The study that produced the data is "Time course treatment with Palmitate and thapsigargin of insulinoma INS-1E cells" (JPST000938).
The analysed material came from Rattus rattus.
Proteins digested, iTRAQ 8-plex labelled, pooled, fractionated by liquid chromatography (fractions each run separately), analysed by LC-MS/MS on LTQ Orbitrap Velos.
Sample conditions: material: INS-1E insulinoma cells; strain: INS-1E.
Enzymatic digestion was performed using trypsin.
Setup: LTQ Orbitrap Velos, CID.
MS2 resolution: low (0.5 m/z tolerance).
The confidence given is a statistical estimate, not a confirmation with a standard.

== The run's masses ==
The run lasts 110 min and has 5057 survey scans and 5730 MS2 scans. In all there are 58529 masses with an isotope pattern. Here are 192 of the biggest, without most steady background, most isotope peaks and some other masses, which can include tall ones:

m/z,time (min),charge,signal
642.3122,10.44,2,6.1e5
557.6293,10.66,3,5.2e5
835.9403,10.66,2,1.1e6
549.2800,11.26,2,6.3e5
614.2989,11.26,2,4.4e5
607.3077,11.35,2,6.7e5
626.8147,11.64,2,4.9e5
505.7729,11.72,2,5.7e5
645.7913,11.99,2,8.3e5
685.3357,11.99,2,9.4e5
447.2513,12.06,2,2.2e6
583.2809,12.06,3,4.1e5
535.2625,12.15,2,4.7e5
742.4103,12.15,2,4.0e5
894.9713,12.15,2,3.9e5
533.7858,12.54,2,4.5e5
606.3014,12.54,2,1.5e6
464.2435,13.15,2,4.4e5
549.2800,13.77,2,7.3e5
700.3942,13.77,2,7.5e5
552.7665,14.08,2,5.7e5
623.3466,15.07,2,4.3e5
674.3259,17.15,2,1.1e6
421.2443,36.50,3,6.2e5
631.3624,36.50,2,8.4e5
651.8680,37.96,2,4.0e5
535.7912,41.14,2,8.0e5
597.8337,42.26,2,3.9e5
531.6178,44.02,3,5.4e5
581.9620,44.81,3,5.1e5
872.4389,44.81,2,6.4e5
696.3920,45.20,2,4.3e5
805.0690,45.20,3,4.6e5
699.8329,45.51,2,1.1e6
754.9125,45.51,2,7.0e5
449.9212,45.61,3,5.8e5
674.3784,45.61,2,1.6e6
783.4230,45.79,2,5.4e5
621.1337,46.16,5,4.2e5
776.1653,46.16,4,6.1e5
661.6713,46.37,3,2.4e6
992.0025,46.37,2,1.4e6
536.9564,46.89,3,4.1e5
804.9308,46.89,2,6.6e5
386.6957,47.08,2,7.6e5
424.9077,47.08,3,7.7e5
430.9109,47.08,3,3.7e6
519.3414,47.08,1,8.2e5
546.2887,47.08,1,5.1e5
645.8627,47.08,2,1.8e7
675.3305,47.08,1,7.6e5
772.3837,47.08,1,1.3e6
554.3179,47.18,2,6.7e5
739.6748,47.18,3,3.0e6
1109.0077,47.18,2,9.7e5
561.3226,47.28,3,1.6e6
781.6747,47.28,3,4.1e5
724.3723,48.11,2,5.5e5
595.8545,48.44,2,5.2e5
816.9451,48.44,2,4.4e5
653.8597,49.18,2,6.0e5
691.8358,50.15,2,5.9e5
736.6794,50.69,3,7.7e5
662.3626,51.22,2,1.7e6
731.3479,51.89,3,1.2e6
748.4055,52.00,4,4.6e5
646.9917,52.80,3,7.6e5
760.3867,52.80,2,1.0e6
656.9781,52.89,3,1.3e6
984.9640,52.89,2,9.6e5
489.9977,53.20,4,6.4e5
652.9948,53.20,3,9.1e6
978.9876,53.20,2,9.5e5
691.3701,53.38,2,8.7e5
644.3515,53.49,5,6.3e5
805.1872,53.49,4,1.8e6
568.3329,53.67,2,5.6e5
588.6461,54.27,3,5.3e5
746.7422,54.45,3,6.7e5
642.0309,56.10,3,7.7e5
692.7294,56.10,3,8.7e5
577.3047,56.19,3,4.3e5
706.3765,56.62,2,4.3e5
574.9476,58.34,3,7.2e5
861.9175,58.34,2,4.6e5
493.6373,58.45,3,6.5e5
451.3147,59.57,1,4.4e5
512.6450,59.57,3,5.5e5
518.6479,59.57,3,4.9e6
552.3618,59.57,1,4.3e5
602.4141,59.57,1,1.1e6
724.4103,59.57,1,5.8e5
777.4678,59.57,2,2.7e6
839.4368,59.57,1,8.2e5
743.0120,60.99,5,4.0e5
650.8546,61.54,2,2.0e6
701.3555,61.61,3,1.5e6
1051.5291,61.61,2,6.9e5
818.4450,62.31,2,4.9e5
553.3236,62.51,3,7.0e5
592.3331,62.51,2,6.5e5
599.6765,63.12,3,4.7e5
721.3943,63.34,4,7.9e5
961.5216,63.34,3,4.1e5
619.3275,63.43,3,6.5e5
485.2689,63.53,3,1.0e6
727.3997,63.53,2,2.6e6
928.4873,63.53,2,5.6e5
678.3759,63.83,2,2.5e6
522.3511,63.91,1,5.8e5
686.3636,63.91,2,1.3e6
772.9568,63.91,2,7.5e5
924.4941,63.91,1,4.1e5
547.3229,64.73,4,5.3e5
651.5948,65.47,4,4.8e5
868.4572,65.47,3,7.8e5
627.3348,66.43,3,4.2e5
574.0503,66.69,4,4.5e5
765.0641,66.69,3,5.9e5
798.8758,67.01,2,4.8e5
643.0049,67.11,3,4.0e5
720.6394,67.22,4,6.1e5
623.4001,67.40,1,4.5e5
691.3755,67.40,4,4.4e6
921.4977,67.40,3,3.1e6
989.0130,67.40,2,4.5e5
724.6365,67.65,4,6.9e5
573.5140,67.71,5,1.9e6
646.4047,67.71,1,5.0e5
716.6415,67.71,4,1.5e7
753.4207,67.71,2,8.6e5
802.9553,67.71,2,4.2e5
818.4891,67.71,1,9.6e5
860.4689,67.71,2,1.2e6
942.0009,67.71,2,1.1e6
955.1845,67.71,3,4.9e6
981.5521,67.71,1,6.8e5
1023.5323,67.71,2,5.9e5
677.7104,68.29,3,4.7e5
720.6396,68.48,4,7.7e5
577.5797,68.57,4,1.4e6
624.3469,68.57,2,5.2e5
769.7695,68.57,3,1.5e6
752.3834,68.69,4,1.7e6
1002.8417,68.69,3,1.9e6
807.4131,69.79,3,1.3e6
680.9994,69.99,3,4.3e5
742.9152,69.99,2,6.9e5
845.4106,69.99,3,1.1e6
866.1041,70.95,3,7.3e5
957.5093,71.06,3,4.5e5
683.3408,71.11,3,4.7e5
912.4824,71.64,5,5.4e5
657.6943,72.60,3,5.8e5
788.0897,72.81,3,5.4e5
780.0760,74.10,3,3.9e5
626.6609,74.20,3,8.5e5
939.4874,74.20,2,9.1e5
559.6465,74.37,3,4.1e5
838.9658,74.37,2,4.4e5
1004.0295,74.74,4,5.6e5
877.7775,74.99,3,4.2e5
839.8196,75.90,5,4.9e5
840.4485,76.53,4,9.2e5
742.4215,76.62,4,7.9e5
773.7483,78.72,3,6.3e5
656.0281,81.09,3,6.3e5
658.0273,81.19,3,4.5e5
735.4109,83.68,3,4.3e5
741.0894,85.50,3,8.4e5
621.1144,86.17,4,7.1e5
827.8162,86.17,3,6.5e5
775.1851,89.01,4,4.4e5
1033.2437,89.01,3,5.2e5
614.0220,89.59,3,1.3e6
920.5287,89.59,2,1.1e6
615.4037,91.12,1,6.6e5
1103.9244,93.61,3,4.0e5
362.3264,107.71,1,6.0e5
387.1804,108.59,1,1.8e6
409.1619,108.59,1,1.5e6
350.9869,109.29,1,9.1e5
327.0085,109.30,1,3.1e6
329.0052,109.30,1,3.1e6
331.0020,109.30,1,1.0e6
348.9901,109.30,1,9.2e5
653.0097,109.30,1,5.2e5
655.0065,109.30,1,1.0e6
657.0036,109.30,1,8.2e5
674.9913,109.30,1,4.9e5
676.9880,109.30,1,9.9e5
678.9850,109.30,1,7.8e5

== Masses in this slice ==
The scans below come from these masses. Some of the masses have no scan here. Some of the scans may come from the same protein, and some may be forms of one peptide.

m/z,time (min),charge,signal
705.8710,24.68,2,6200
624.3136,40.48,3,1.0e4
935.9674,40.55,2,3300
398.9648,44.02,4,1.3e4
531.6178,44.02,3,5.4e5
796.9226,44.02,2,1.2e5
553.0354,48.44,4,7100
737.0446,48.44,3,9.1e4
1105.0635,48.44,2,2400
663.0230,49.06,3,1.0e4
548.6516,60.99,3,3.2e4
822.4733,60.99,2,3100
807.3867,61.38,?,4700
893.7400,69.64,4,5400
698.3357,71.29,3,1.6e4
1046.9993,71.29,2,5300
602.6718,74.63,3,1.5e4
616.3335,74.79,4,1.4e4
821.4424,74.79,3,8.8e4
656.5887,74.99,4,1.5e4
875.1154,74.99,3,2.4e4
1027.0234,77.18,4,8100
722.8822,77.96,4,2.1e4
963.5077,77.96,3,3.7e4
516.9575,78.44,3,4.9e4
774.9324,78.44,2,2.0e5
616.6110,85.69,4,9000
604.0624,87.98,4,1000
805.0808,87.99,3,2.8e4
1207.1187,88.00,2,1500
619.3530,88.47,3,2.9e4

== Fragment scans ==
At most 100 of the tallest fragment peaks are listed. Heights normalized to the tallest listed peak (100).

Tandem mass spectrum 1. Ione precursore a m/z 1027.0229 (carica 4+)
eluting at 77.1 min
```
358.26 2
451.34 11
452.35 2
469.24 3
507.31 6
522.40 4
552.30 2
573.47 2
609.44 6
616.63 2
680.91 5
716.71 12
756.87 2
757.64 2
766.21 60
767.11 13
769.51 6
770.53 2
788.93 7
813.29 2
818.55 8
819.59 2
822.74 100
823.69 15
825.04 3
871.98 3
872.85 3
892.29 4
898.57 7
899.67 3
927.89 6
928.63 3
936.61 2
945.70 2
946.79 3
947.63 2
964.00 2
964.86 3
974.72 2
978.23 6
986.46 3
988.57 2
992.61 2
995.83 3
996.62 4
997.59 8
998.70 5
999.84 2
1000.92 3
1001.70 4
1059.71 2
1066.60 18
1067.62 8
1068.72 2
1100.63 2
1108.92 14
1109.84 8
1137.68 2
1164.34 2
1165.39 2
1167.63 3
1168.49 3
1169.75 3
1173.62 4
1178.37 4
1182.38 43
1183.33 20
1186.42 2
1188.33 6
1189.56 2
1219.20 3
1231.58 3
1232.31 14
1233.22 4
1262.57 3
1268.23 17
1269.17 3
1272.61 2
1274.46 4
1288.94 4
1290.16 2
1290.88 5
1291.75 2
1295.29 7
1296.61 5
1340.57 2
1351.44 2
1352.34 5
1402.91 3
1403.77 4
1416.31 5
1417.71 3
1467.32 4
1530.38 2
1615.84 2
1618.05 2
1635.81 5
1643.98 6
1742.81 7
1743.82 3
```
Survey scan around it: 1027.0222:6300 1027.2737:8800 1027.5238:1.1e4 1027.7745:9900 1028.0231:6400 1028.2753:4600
Annotated peaks: nothing assigned
Peptide: unidentified

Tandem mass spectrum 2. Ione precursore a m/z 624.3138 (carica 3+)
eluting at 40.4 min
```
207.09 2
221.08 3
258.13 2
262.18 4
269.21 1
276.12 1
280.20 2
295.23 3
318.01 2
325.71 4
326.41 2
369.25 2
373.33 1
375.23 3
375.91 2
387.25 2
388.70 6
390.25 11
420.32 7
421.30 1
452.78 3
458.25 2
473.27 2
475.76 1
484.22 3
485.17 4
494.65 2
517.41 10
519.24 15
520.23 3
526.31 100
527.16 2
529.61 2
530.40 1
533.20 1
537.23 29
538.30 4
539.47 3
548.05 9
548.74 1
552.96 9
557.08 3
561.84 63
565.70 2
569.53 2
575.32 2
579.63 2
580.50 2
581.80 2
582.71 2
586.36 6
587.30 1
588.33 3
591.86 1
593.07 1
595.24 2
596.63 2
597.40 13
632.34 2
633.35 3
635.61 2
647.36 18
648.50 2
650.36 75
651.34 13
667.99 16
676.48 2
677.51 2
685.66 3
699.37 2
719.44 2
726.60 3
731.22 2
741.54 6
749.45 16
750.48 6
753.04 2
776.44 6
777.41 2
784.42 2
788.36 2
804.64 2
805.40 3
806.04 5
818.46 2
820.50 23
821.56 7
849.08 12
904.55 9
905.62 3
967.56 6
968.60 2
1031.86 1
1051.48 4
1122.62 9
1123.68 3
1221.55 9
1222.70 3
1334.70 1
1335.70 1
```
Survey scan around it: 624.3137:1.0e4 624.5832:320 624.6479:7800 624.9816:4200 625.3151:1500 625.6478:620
Annotated peaks:
ion	m/z
y2 +SR	262.18
y3 +Q	390.25
y4 +M(ox)	537.23
y5 +L	650.36
y5++	325.71
y6 +V	749.45
y6++	375.23
y7 +A	820.50
y8 +M(ox)	967.56
y8++	484.22
y9++ +Q	548.05
y12++ +VQE	726.60
b1 +(itraq8)-D	420.32
b3 +VQ	647.36
b4 +E	776.44
b5 +Q	904.55
b6 +M(ox)	1051.48
b6++	526.31
b7 +A	1122.62
b7++	561.84
b8 +V	1221.55
b10++ +LM(ox)	741.54
b11++ +Q	805.40
b12++ +S	849.08
y5-H2O	632.34
y5-NH3	633.35
b6-H2O++	517.41
b7-H2O++	552.96
b2 or y4-H2O	519.24
b9++ or y11-H2O++	667.99
b1 M+1	421.30
y4 M+1	538.30
b3 M+1	648.50
y5 M+1	651.34
y6 M+1	750.48
b4 M+1	777.41
y7 M+1	821.56
b5 M+1	905.62
y8 M+1	968.60
b7 M+1	1123.68
b8 M+1	1222.70
Peptide: (itraq8)-DVQEQM(ox)AVLM(ox)QSR [secure]
From: Rab GTPase-binding effector protein 1 (Rabep1, O35550, Rattus norvegicus)

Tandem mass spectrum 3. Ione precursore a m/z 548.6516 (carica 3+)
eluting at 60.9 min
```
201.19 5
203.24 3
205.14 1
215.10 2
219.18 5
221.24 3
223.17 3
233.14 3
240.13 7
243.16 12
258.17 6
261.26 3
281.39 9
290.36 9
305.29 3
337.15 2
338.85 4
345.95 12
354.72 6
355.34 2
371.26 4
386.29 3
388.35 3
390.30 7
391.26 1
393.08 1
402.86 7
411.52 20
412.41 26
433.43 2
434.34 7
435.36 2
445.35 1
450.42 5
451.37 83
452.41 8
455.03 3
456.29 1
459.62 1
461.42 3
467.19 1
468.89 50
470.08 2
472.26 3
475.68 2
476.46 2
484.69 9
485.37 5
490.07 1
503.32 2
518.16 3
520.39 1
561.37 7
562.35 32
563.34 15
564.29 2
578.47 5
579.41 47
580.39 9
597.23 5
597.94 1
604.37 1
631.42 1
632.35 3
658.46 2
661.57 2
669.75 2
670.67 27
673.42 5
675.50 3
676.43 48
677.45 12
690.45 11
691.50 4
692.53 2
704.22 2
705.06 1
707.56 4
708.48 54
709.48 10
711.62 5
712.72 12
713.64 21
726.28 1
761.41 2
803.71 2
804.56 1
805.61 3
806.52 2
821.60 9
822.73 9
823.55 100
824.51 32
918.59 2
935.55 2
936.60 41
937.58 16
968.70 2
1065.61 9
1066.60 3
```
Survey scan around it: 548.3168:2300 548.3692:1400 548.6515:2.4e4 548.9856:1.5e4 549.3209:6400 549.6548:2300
Annotated peaks:
ion	m/z
y1 +K(itraq8)	451.37
y2 +Q	579.41
y2++	290.36
y3 +E	708.48
y3++	354.72
y4 +I	821.60
y4++	411.52
y5++ +F	484.69
b3 +(itraq8)-EEL	676.43
b4 +F	823.55
b4++	412.41
b5 +I	936.60
b5++	468.89
b6 +E	1065.61
y2-H2O	561.37
y2-NH3	562.35
y3-H2O	690.45
b5-H2O	918.59
y1 M+1	452.41
y2 M+1	580.39
b3 M+1	677.45
y3 M+1	709.48
b4 M+1	824.51
b5 M+1	937.58
b6 M+1	1066.60
Peptide: (itraq8)-EELFIEQK(itraq8) [secure]
From: Nucleolar protein 7 (Nol7, D3ZAQ6, Rattus norvegicus)

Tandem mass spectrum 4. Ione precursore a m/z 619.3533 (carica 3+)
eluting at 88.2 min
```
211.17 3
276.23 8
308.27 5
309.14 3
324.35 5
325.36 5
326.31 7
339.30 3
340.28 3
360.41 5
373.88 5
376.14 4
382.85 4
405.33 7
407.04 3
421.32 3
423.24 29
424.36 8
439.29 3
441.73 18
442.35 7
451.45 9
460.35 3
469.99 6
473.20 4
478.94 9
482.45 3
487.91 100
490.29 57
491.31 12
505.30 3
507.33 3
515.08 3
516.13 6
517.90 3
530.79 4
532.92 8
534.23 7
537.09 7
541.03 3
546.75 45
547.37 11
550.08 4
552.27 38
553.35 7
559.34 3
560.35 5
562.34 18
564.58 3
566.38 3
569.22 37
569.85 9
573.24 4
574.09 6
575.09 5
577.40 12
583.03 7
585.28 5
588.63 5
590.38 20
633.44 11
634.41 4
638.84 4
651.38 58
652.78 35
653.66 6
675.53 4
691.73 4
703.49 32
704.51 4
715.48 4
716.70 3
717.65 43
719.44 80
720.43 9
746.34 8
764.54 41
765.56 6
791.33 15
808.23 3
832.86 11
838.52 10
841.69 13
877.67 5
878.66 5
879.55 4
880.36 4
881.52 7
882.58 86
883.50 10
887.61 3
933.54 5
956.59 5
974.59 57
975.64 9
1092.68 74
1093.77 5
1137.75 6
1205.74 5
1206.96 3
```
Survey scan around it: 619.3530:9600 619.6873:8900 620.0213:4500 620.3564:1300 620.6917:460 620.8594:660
Annotated peaks: nothing assigned
Peptide: unknown

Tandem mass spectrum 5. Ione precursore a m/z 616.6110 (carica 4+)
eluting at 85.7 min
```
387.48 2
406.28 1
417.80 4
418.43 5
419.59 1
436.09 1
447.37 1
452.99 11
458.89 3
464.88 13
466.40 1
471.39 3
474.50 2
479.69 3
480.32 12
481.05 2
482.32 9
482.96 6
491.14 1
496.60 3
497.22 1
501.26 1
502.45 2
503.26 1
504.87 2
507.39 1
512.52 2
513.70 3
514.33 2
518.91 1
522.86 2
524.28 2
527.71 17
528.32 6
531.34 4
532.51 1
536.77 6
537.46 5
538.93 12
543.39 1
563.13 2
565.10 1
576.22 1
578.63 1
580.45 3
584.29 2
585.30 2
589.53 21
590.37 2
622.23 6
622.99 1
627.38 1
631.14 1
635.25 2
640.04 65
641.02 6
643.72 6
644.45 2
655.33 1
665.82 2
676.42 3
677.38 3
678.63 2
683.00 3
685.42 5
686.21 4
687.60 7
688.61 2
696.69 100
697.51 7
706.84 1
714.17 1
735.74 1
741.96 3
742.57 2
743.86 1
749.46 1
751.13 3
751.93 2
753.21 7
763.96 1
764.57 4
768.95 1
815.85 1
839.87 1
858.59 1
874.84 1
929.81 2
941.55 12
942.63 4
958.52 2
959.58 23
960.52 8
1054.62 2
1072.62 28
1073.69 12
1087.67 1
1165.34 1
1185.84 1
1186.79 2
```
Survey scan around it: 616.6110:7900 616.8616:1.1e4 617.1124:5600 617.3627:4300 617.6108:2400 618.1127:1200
Annotated peaks:
ion	m/z
y5++	482.32
y6++ +L	538.93
y8++ +TT	640.04
y9++ +I	696.69
y9+++	464.88
y10++ +I	753.21
b1 +(itraq8)-I	418.43
b2 +L	531.34
b6	959.58
b6++	480.32
b7 +I	1072.62
b11++	751.13
b6-H2O	941.55
y7++ or y2-H2O	589.53
b1 M+1	419.59
b2 M+1	532.51
b6-H2O M+1	942.63
b6 M+1	960.52
b7 M+1	1073.69
Peptide: (itraq8)-ILD(-h2o)DDTIITTLENLK(itraq8)R [outside chance] or (itraq8)-ILDD(-h2o)DTIITTLENLK(itraq8)R [outside chance] or (itraq8)-ILDDD(-h2o)TIITTLENLK(itraq8)R [outside chance] or (itraq8)-ILDDDT(-h2o)IITTLENLK(itraq8)R [outside chance]
Positional isomers that this scan does not fully resolve.
From: Cytoplasmic dynein 1 heavy chain 1 (Dync1h1, P38650, Rattus norvegicus)

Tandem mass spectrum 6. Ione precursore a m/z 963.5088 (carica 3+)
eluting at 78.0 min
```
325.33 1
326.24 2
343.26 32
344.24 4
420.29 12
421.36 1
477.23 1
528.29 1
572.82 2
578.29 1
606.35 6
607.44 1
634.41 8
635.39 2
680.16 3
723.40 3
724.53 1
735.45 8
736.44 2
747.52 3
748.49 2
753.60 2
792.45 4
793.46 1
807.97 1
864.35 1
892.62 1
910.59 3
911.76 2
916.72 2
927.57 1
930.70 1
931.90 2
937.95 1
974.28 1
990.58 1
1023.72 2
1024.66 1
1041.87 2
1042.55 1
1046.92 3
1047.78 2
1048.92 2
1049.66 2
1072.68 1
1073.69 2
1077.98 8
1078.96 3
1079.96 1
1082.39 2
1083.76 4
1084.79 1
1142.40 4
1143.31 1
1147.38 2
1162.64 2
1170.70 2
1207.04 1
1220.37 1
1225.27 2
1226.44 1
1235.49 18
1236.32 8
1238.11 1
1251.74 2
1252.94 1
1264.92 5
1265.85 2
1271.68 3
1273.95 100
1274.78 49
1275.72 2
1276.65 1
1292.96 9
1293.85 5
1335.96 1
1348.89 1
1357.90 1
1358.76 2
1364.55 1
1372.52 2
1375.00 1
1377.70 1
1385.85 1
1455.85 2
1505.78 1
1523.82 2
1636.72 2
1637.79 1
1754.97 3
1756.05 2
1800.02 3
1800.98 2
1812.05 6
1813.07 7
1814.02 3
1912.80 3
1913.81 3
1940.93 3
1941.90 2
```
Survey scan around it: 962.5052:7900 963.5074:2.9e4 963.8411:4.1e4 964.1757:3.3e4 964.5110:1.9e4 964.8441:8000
Annotated peaks:
ion	m/z
y3 +PAR	343.26
y7	723.40
y21++	1142.40
y23++ +GE	1235.49
b1 +(itraq8)-D	420.29
b3 +GE	606.35
b4 +E	735.45
b5 +G	792.45
b9	1162.64
b12 +LTF	1523.82
b14 +LY	1800.02
b17++ +LPR	1083.76
b21++	1273.95
b11-H2O	1358.76
b21-H2O++	1264.92
b1 M+1	421.36
b3 M+1	607.44
y7 M+1	724.53
b4 M+1	736.44
b5 M+1	793.46
b14 M+1	1800.98
Peptide: (itraq8)-DGEEGPTTALTFLYLPRPPADPAR [secure]
From: Solute carrier family 12 member 9 (Slc12a9, Q66HR0, Rattus norvegicus)

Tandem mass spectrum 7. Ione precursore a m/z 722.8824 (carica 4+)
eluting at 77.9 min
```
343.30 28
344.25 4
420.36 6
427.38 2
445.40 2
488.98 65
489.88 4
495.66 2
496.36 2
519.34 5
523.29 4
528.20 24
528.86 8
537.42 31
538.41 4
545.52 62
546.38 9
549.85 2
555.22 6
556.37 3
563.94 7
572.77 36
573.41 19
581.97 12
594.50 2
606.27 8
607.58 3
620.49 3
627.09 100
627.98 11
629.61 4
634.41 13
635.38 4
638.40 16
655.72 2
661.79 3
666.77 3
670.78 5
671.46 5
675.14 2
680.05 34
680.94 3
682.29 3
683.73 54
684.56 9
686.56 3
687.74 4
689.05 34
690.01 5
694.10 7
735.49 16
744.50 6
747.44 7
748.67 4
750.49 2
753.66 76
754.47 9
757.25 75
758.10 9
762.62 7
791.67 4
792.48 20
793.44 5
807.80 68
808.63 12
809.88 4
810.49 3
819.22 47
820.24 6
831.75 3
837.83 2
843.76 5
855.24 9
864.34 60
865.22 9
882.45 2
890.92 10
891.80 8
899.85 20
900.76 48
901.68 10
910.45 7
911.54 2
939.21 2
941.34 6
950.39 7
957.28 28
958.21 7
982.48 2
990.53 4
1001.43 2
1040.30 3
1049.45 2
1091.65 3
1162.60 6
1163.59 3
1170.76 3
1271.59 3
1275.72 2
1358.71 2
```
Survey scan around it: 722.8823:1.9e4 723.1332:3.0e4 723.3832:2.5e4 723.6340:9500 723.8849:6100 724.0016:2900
The same neutral mass as scan 6, in a different charge state and at about the same time. Shared peaks include scan 6's b1, b3, b4, b5, b9 and y3.
Annotated peaks:
ion	m/z
y3 +PAR	343.30
y9++	488.98
y10++ +L	545.52
y11++ +Y	627.09
y12++ +L	683.73
y13++ +F	757.25
y14++ +T	807.80
y15++ +L	864.34
y16++ +A	899.85
b1 +(itraq8)-D	420.36
b3 +GE	606.27
b4 +E	735.49
b5 +G	792.48
b7 +PT	990.53
b8 +T	1091.65
b9 +A	1162.60
b9++	581.97
b10 +L	1275.72
b10++	638.40
b11++ +T	689.05
b13++ +FL	819.22
b14++ +Y	900.76
b15++ +L	957.28
y15-H2O++	855.24
b11-H2O	1358.71
b12-H2O++	753.66
b5 M+1	793.44
b9 M+1	1163.59
Peptide: (itraq8)-DGEEGPTTALTFLYLPRPPADPAR [secure]
From: Solute carrier family 12 member 9 (Slc12a9, Q66HR0, Rattus norvegicus)

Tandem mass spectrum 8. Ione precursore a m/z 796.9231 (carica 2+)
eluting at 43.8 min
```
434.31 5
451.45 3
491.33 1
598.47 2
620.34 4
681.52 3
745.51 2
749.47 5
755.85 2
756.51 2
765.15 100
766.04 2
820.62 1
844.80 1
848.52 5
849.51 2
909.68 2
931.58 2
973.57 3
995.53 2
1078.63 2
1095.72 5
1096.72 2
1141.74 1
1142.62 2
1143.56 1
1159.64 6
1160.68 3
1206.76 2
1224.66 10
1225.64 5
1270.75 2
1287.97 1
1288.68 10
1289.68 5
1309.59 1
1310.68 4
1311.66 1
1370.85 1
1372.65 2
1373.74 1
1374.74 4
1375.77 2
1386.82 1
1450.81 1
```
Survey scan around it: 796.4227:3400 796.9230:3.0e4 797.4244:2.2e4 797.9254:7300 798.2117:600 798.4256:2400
Annotated peaks:
ion	m/z
y1 +K(itraq8)	451.45
y2 +F	598.47
y3 +M(ox)	745.51
y5 +EV	973.57
y7 +GE	1159.64
b3 +(itraq8)-EGE	620.34
b4 +E	749.47
b5 +V	848.52
b6 +M(ox)	995.53
b5 M+1	849.51
y7 M+1	1160.68
Peptide: (itraq8)-EGEEVM(ox)FK(itraq8) [probable]
From: Cytoplasmic dynein 1 heavy chain 1 (Dync1h1, P38650, Rattus norvegicus)

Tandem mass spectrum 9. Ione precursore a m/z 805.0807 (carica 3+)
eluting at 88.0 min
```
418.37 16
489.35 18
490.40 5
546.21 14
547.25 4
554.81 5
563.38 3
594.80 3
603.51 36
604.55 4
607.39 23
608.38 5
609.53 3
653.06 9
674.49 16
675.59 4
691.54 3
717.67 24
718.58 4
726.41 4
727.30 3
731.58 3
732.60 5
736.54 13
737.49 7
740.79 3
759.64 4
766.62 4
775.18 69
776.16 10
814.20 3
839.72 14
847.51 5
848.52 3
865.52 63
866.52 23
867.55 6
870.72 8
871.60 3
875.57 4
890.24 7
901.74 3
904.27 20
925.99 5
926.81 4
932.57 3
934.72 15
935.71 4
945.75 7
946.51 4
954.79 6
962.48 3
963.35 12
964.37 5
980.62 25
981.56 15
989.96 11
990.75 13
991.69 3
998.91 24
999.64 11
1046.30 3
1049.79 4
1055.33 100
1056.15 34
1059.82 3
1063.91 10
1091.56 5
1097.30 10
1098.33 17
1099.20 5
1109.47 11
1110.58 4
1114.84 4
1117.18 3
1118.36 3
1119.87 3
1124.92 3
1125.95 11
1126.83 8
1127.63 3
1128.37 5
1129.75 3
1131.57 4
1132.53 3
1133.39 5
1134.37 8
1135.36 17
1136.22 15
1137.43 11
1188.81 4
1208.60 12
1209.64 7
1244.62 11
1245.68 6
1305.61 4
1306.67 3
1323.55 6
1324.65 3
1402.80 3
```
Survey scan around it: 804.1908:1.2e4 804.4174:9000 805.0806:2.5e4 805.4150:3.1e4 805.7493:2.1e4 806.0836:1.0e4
Annotated peaks:
ion	m/z
y4	607.39
y5 +E	736.54
y6 +E	865.52
y7 +D	980.62
y8 +E	1109.47
y9 +V	1208.60
y10 +D	1323.55
y13++ +LFR	870.72
y15++ +QQ	998.91
b1 +(itraq8)-L	418.37
b3 +QQ	674.49
b7++	603.51
b8++ +V	653.06
b9++ +E	717.67
b10++ +D	775.18
b11++ +E	839.72
b12++ +E	904.27
b14++ +TW(diox)	1063.91
y3-NH3	489.35
y6-H2O	847.51
y7-H2O	962.48
b6++ or y8-H2O++	546.21
b5 or y14++	934.72
y3-NH3 M+1	490.40
y4 M+1	608.38
b3 M+1	675.59
y5 M+1	737.49
y6 M+1	866.52
y7 M+1	981.56
y8 M+1	1110.58
y9 M+1	1209.64
y10 M+1	1324.65
Peptide: (itraq8)-LQQLFRDVEDEETW(diox)IR [probable]
From: Spectrin alpha chain, non-erythrocytic 1 (Sptan1, P16086, Rattus norvegicus)

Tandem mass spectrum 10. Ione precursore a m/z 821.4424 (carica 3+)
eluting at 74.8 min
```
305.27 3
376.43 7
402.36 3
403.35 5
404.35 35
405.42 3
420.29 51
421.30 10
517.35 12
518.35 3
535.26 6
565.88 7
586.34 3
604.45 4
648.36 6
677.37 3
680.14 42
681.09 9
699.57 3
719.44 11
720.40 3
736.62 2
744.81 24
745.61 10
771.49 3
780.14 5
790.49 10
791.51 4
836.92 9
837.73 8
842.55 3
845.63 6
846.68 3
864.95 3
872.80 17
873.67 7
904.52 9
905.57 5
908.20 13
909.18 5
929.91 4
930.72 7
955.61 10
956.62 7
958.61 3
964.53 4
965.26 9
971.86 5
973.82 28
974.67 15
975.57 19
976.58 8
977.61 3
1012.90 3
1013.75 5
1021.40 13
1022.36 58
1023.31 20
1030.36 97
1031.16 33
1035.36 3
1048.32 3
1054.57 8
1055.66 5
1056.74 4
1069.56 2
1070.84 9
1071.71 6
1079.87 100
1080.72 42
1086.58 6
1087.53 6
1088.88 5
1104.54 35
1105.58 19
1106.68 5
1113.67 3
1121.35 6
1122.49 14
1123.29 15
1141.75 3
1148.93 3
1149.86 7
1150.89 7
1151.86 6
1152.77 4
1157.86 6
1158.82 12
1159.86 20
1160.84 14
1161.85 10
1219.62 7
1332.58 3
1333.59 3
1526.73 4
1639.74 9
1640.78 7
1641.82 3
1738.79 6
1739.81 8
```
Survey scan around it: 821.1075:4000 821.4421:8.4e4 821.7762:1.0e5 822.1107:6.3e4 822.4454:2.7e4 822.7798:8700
Annotated peaks:
ion	m/z
y4	420.29
y5 +D	535.26
y6 +L	648.36
y7 +A	719.44
y8 +A	790.49
y9 +N	904.52
y10 +A	975.57
y11 +E	1104.54
y12 +D	1219.62
y18++	973.82
y19++ +L	1030.36
b1 +(itraq8)-V	404.35
b2 +L	517.35
b3 +S	604.45
b5 +LQ	845.63
b7++ +ER	565.88
b9++ +LD	680.14
b11++ +EA	780.14
b12++ +N	836.92
b13++ +A	872.80
b14++ +A	908.20
b16++ +LD	1022.36
y4-H2O	402.36
y4-NH3	403.35
y11-H2O	1086.58
b4-H2O	699.57
b7-NH3	1113.67
b15-H2O++	955.61
a1	376.43
b10++ or y14++	744.81
b1 M+1	405.42
y4 M+1	421.30
y7 M+1	720.40
y8 M+1	791.51
b5 M+1	846.68
y9 M+1	905.57
y10 M+1	976.58
y11 M+1	1105.58
Peptide: (itraq8)-VLSLQERLDEANAALDSASR [secure]
From: Thyroid hormone receptor interactor 11 (Trip11, A0A8I5ZKA2, Rattus norvegicus)

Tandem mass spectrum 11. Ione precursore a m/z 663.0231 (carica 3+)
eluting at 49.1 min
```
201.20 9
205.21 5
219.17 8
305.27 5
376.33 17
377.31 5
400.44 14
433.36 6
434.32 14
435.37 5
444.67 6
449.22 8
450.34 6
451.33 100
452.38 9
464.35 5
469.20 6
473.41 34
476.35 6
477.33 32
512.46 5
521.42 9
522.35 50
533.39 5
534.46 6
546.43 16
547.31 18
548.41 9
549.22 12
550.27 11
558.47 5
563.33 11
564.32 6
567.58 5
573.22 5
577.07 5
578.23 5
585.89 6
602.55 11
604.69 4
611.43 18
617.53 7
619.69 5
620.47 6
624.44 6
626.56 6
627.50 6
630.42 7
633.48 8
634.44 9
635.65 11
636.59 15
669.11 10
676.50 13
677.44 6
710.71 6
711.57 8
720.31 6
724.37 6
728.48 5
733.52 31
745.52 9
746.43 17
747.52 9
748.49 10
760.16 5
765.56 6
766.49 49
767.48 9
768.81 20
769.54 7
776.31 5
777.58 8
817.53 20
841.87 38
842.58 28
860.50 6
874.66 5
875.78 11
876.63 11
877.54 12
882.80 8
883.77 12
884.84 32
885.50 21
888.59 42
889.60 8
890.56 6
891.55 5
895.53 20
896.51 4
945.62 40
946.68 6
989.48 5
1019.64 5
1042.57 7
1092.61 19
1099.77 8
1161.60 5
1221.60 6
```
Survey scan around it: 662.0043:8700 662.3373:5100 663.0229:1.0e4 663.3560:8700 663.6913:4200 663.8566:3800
Annotated peaks:
ion	m/z
y1 +K(itraq8)	451.33
y2 +A	522.35
y4 +DE	766.49
y5 +E	895.53
y6 +F	1042.57
y8++ +AG	585.89
b1 +(itraq8)-A	376.33
b2 +T	477.33
b5 +PAT	746.43
b6 +A	817.53
b7 +A	888.59
b8 +G	945.62
b8++	473.41
b9 +F	1092.61
b10 +E	1221.60
b10++	611.43
b11++ +D	669.11
b12++ +E	733.52
b13++ +A	768.81
y1-H2O	433.36
y1-NH3	434.32
y3-H2O	633.48
y3-NH3	634.44
y4-H2O	748.49
y5-H2O	877.54
b5-H2O	728.48
b10-H2O++	602.55
a3	546.43
b1 M+1	377.31
y1-NH3 M+1	435.37
y1 M+1	452.38
b5 M+1	747.52
y4 M+1	767.48
b7 M+1	889.60
y5 M+1	896.51
b8 M+1	946.68
Peptide: (itraq8)-ATPATAAGFEDEAK(itraq8) [secure]
From: Sterol regulatory element-binding protein 2 (Srebf2, Q3T1I5, Rattus norvegicus)

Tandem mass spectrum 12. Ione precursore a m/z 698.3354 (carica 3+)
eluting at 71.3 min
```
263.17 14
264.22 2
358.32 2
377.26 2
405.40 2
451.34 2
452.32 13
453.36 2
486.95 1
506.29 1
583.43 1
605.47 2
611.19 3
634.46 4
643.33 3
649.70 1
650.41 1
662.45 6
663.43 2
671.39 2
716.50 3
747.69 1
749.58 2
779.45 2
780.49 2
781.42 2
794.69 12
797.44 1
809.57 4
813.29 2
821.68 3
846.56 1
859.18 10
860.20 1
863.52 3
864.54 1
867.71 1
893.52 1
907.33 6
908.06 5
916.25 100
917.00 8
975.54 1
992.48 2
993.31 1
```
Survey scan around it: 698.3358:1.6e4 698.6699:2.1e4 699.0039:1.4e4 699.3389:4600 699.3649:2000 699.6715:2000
Annotated peaks:
ion	m/z
y2 +PF	263.17
y7	863.52
y8 +E	992.48
y13++	821.68
b1 +(itraq8)-F	452.32
b4 +PLM(ox)	809.57
b10++	794.69
b11++ +E	859.18
b12++ +N	916.25
b1 M+1	453.36
y7 M+1	864.54
y8 M+1	993.31
Peptide: (itraq8)-FPLM(ox)YEENSRENPF [probable] or (itraq8)-FP(ox)LMYEENSRENPF [outside chance]
Positional isomers that this scan does not fully resolve.
From: Secretogranin-2 (Scg2, P10362, Rattus norvegicus)

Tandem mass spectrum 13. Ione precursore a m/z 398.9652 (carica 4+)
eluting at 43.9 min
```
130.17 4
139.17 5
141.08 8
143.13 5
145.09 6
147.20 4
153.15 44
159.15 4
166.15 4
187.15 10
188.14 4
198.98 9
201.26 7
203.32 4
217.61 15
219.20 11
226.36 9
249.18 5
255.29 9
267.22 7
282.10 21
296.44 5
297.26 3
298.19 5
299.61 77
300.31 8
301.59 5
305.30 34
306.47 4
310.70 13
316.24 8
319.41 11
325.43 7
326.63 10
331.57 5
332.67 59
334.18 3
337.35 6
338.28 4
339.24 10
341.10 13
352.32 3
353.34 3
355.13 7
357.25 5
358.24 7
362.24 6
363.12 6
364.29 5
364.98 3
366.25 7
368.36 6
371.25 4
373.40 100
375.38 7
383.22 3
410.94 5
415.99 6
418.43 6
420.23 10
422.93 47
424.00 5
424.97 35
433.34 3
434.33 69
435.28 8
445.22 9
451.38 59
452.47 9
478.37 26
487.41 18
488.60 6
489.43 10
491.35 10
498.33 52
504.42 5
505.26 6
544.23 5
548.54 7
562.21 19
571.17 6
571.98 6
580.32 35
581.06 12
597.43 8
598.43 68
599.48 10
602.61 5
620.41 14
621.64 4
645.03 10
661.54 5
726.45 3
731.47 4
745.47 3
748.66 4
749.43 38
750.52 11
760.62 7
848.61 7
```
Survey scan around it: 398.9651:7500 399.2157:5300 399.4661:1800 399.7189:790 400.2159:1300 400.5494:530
The same neutral mass as scan 8, in a different charge state and at about the same time. The peaks in common include scan 8's b3, b4, y1, y2 and y3.
Annotated peaks:
ion	m/z
y1 +K(itraq8)	451.38
y1++	226.36
y2 +F	598.43
y3 +M(ox)	745.47
y3++	373.40
y4++ +V	422.93
y5++ +E	487.41
y7++ +GE	580.32
b1 +(itraq8)-E	434.33
b2 +G	491.35
b3 +E	620.41
b3++	310.70
b4 +E	749.43
b5++ +V	424.97
b6++ +M(ox)	498.33
y5-H2O++	478.37
b6-H2O++	489.43
b1 M+1	435.28
y1 M+1	452.47
y2 M+1	599.48
b4 M+1	750.52
Peptide: (itraq8)-EGEEVM(ox)FK(itraq8) [secure]
From: Cytoplasmic dynein 1 heavy chain 1 (Dync1h1, P38650, Rattus norvegicus)

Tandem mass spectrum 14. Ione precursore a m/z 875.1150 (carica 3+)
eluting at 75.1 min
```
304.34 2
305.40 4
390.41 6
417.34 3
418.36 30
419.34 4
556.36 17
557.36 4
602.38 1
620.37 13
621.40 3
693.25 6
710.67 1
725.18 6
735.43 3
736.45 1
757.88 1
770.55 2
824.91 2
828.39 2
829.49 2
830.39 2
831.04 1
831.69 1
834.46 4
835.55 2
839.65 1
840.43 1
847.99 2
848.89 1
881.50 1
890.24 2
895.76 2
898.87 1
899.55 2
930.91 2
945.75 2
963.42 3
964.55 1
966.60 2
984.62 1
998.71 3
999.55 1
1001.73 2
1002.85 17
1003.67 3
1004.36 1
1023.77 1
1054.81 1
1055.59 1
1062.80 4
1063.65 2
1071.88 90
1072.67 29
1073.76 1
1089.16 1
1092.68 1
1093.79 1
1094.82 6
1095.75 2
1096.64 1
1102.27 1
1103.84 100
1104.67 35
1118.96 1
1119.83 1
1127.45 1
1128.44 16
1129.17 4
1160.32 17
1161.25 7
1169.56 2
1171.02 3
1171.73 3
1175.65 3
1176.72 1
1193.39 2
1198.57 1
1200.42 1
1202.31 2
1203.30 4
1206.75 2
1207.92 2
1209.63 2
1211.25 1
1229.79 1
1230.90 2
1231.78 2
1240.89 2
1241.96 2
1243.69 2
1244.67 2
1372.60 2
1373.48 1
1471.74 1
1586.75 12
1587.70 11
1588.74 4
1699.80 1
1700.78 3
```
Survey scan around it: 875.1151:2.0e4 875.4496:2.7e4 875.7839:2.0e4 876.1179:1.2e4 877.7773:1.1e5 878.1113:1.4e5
Annotated peaks:
ion	m/z
y5	620.37
y6 +D	735.43
y7 +V	834.46
y8 +E	963.42
y12++	725.18
y16++	998.71
y18++ +PL	1103.84
b1 +(itraq8)-I	418.36
b12++	895.76
b14++ +VD	1002.85
a1	390.41
b1 M+1	419.34
y5 M+1	621.40
y6 M+1	736.45
y7 M+1	835.55
y8 M+1	964.55
Peptide: (itraq8)-IPLAEW(diox)ESRIEEVDAQM(ox)VR [probable]
From: Cytochrome b-c1 complex subunit 1, mitochondrial (Uqcrc1, Q68FY0, Rattus norvegicus)

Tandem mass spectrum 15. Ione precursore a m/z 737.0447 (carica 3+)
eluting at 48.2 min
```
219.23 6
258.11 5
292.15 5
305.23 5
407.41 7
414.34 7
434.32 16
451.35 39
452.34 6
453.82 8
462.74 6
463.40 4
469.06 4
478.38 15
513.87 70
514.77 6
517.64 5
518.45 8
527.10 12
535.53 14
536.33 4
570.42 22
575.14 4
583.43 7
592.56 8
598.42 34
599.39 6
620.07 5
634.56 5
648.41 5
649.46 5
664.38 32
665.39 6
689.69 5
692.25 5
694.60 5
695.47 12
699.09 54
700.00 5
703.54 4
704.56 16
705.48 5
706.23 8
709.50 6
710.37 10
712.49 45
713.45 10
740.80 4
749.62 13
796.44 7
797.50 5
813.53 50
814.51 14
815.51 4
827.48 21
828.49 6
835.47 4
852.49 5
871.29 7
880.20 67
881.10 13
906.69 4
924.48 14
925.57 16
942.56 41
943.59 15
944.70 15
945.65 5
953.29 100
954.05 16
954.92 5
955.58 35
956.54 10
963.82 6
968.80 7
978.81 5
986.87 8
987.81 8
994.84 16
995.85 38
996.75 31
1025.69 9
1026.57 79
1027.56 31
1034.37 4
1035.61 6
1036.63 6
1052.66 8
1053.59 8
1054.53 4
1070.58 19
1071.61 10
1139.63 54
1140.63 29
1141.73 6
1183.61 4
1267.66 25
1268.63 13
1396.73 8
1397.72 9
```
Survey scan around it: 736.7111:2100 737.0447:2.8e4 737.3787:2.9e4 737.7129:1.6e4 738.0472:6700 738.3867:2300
Annotated peaks:
ion	m/z
y1 +K(itraq8)	451.35
y2 +M(ox)	598.42
y3 +N	712.49
y4 +T	813.53
y4++	407.41
y5 +E	942.56
y6 +Q	1070.58
y7 +L	1183.61
y7++	592.56
b1 +(itraq8)-E	434.32
b3 +TE	664.38
b4 +Y	827.48
b5 +Q	955.58
b5++	478.38
b6 +A	1026.57
b6++	513.87
b7 +L	1139.63
b7++	570.42
b8 +Q	1267.66
b8++	634.56
b9 +E	1396.73
b9++	699.09
b10++ +T	749.62
b12++ +NM(ox)	880.20
y3-NH3	695.47
y4-NH3	796.44
y5-H2O	924.48
y5-NH3	925.57
y6-NH3	1053.59
y1 M+1	452.34
y2 M+1	599.39
b3 M+1	665.39
y3 M+1	713.45
y4 M+1	814.51
b4 M+1	828.49
y5 M+1	943.59
b5 M+1	956.54
b6 M+1	1027.56
y6-NH3 M+1	1054.53
y6 M+1	1071.61
b7 M+1	1140.63
b8 M+1	1268.63
Peptide: (itraq8)-ETEYQALQETNM(ox)K(itraq8) [secure]
From: Thyroid hormone receptor interactor 11 (Trip11, A0A8I5ZKA2, Rattus norvegicus)

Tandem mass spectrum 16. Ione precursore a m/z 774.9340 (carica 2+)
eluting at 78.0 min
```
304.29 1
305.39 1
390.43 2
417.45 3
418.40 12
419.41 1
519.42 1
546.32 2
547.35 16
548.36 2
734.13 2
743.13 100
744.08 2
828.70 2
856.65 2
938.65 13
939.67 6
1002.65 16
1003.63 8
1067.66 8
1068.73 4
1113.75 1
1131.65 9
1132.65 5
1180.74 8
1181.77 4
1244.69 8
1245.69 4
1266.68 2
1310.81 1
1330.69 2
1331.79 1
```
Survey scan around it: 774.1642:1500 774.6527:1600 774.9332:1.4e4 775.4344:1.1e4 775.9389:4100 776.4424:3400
Annotated peaks:
ion	m/z
y2 +ER	304.29
y3 +L	417.45
y4 +E	546.32
y8	1002.65
y9 +E	1131.65
b1 +(itraq8)-L	418.40
b2 +E	547.35
b4 +PV	743.13
b5 +I	856.65
a2	519.42
a5	828.70
b1 M+1	419.41
b2 M+1	548.36
b4 M+1	744.08
Peptide: (itraq8)-LEPVIM(ox)ELER [secure]
From: 6-phosphofructo-2-kinase/fructose-2,6-bisphosphatase 2 (Pfkfb2, Q9JJH5, Rattus norvegicus) (or a close relative)

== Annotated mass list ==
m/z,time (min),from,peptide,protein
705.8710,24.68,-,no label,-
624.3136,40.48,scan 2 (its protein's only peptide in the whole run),(itraq8)-DVQEQM(ox)AVLM(ox)QSR,Rabep1 (rests on one peptide)
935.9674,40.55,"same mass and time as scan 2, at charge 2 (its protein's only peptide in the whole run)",(itraq8)-DVQEQM(ox)AVLM(ox)QSR,Rabep1 (rests on one peptide)
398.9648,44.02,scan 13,(itraq8)-EGEEVM(ox)FK(itraq8),Dync1h1
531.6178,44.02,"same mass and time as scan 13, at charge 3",(itraq8)-EGEEVM(ox)FK(itraq8),Dync1h1
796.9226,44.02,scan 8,(itraq8)-EGEEVM(ox)FK(itraq8),Dync1h1
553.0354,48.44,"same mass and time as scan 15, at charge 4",(itraq8)-ETEYQALQETNM(ox)K(itraq8),Trip11
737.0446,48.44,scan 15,(itraq8)-ETEYQALQETNM(ox)K(itraq8),Trip11
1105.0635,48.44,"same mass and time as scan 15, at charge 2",(itraq8)-ETEYQALQETNM(ox)K(itraq8),Trip11
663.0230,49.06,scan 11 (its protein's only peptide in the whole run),(itraq8)-ATPATAAGFEDEAK(itraq8),Srebf2 (rests on one peptide)
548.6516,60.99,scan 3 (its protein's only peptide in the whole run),(itraq8)-EELFIEQK(itraq8),Nol7 (rests on one peptide)
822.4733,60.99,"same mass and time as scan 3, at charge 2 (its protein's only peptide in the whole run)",(itraq8)-EELFIEQK(itraq8),Nol7 (rests on one peptide)
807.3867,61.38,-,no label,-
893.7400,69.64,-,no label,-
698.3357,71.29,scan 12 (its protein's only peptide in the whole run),(itraq8)-FPLM(ox)YEENSRENPF (site uncertain),Scg2 (rests on one peptide)
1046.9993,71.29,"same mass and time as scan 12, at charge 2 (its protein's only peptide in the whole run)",(itraq8)-FPLM(ox)YEENSRENPF (site uncertain),Scg2 (rests on one peptide)
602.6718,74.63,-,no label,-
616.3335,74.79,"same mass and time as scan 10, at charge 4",(itraq8)-VLSLQERLDEANAALDSASR,Trip11
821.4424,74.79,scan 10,(itraq8)-VLSLQERLDEANAALDSASR,Trip11
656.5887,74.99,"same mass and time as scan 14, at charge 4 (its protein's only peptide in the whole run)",(itraq8)-IPLAEW(diox)ESRIEEVDAQM(ox)VR,Uqcrc1 (rests on one peptide)
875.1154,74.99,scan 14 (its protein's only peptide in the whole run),(itraq8)-IPLAEW(diox)ESRIEEVDAQM(ox)VR,Uqcrc1 (rests on one peptide)
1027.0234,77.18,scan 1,no label,-
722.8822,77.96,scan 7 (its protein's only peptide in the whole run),(itraq8)-DGEEGPTTALTFLYLPRPPADPAR,Slc12a9 (rests on one peptide)
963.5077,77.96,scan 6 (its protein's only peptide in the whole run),(itraq8)-DGEEGPTTALTFLYLPRPPADPAR,Slc12a9 (rests on one peptide)
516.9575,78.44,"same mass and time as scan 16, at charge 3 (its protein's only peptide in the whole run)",(itraq8)-LEPVIM(ox)ELER,Pfkfb2 (or a close relative) (rests on one peptide)
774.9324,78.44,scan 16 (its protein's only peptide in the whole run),(itraq8)-LEPVIM(ox)ELER,Pfkfb2 (or a close relative) (rests on one peptide)
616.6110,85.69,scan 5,(itraq8)-ILD(-h2o)DDTIITTLENLK(itraq8)R (site uncertain),Dync1h1
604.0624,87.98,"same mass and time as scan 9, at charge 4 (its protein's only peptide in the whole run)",(itraq8)-LQQLFRDVEDEETW(diox)IR,Sptan1 (rests on one peptide)
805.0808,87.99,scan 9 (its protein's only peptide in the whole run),(itraq8)-LQQLFRDVEDEETW(diox)IR,Sptan1 (rests on one peptide)
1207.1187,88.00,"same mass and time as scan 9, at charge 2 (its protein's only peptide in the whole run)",(itraq8)-LQQLFRDVEDEETW(diox)IR,Sptan1 (rests on one peptide)
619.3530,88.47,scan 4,no label,-

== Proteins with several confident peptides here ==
- Scans 5, 8 and 13: 2 peptides of Cytoplasmic dynein 1 heavy chain 1 (Dync1h1, P38650, Rattus norvegicus). These scans cover residues 1678-1685 and 3758-3773 of its 4644 residues.
- Scans 10 and 15: 2 peptides of Thyroid hormone receptor interactor 11 (Trip11, A0A8I5ZKA2, Rattus norvegicus). These scans cover residues 1436-1448 and 1676-1695 of its 1914 residues.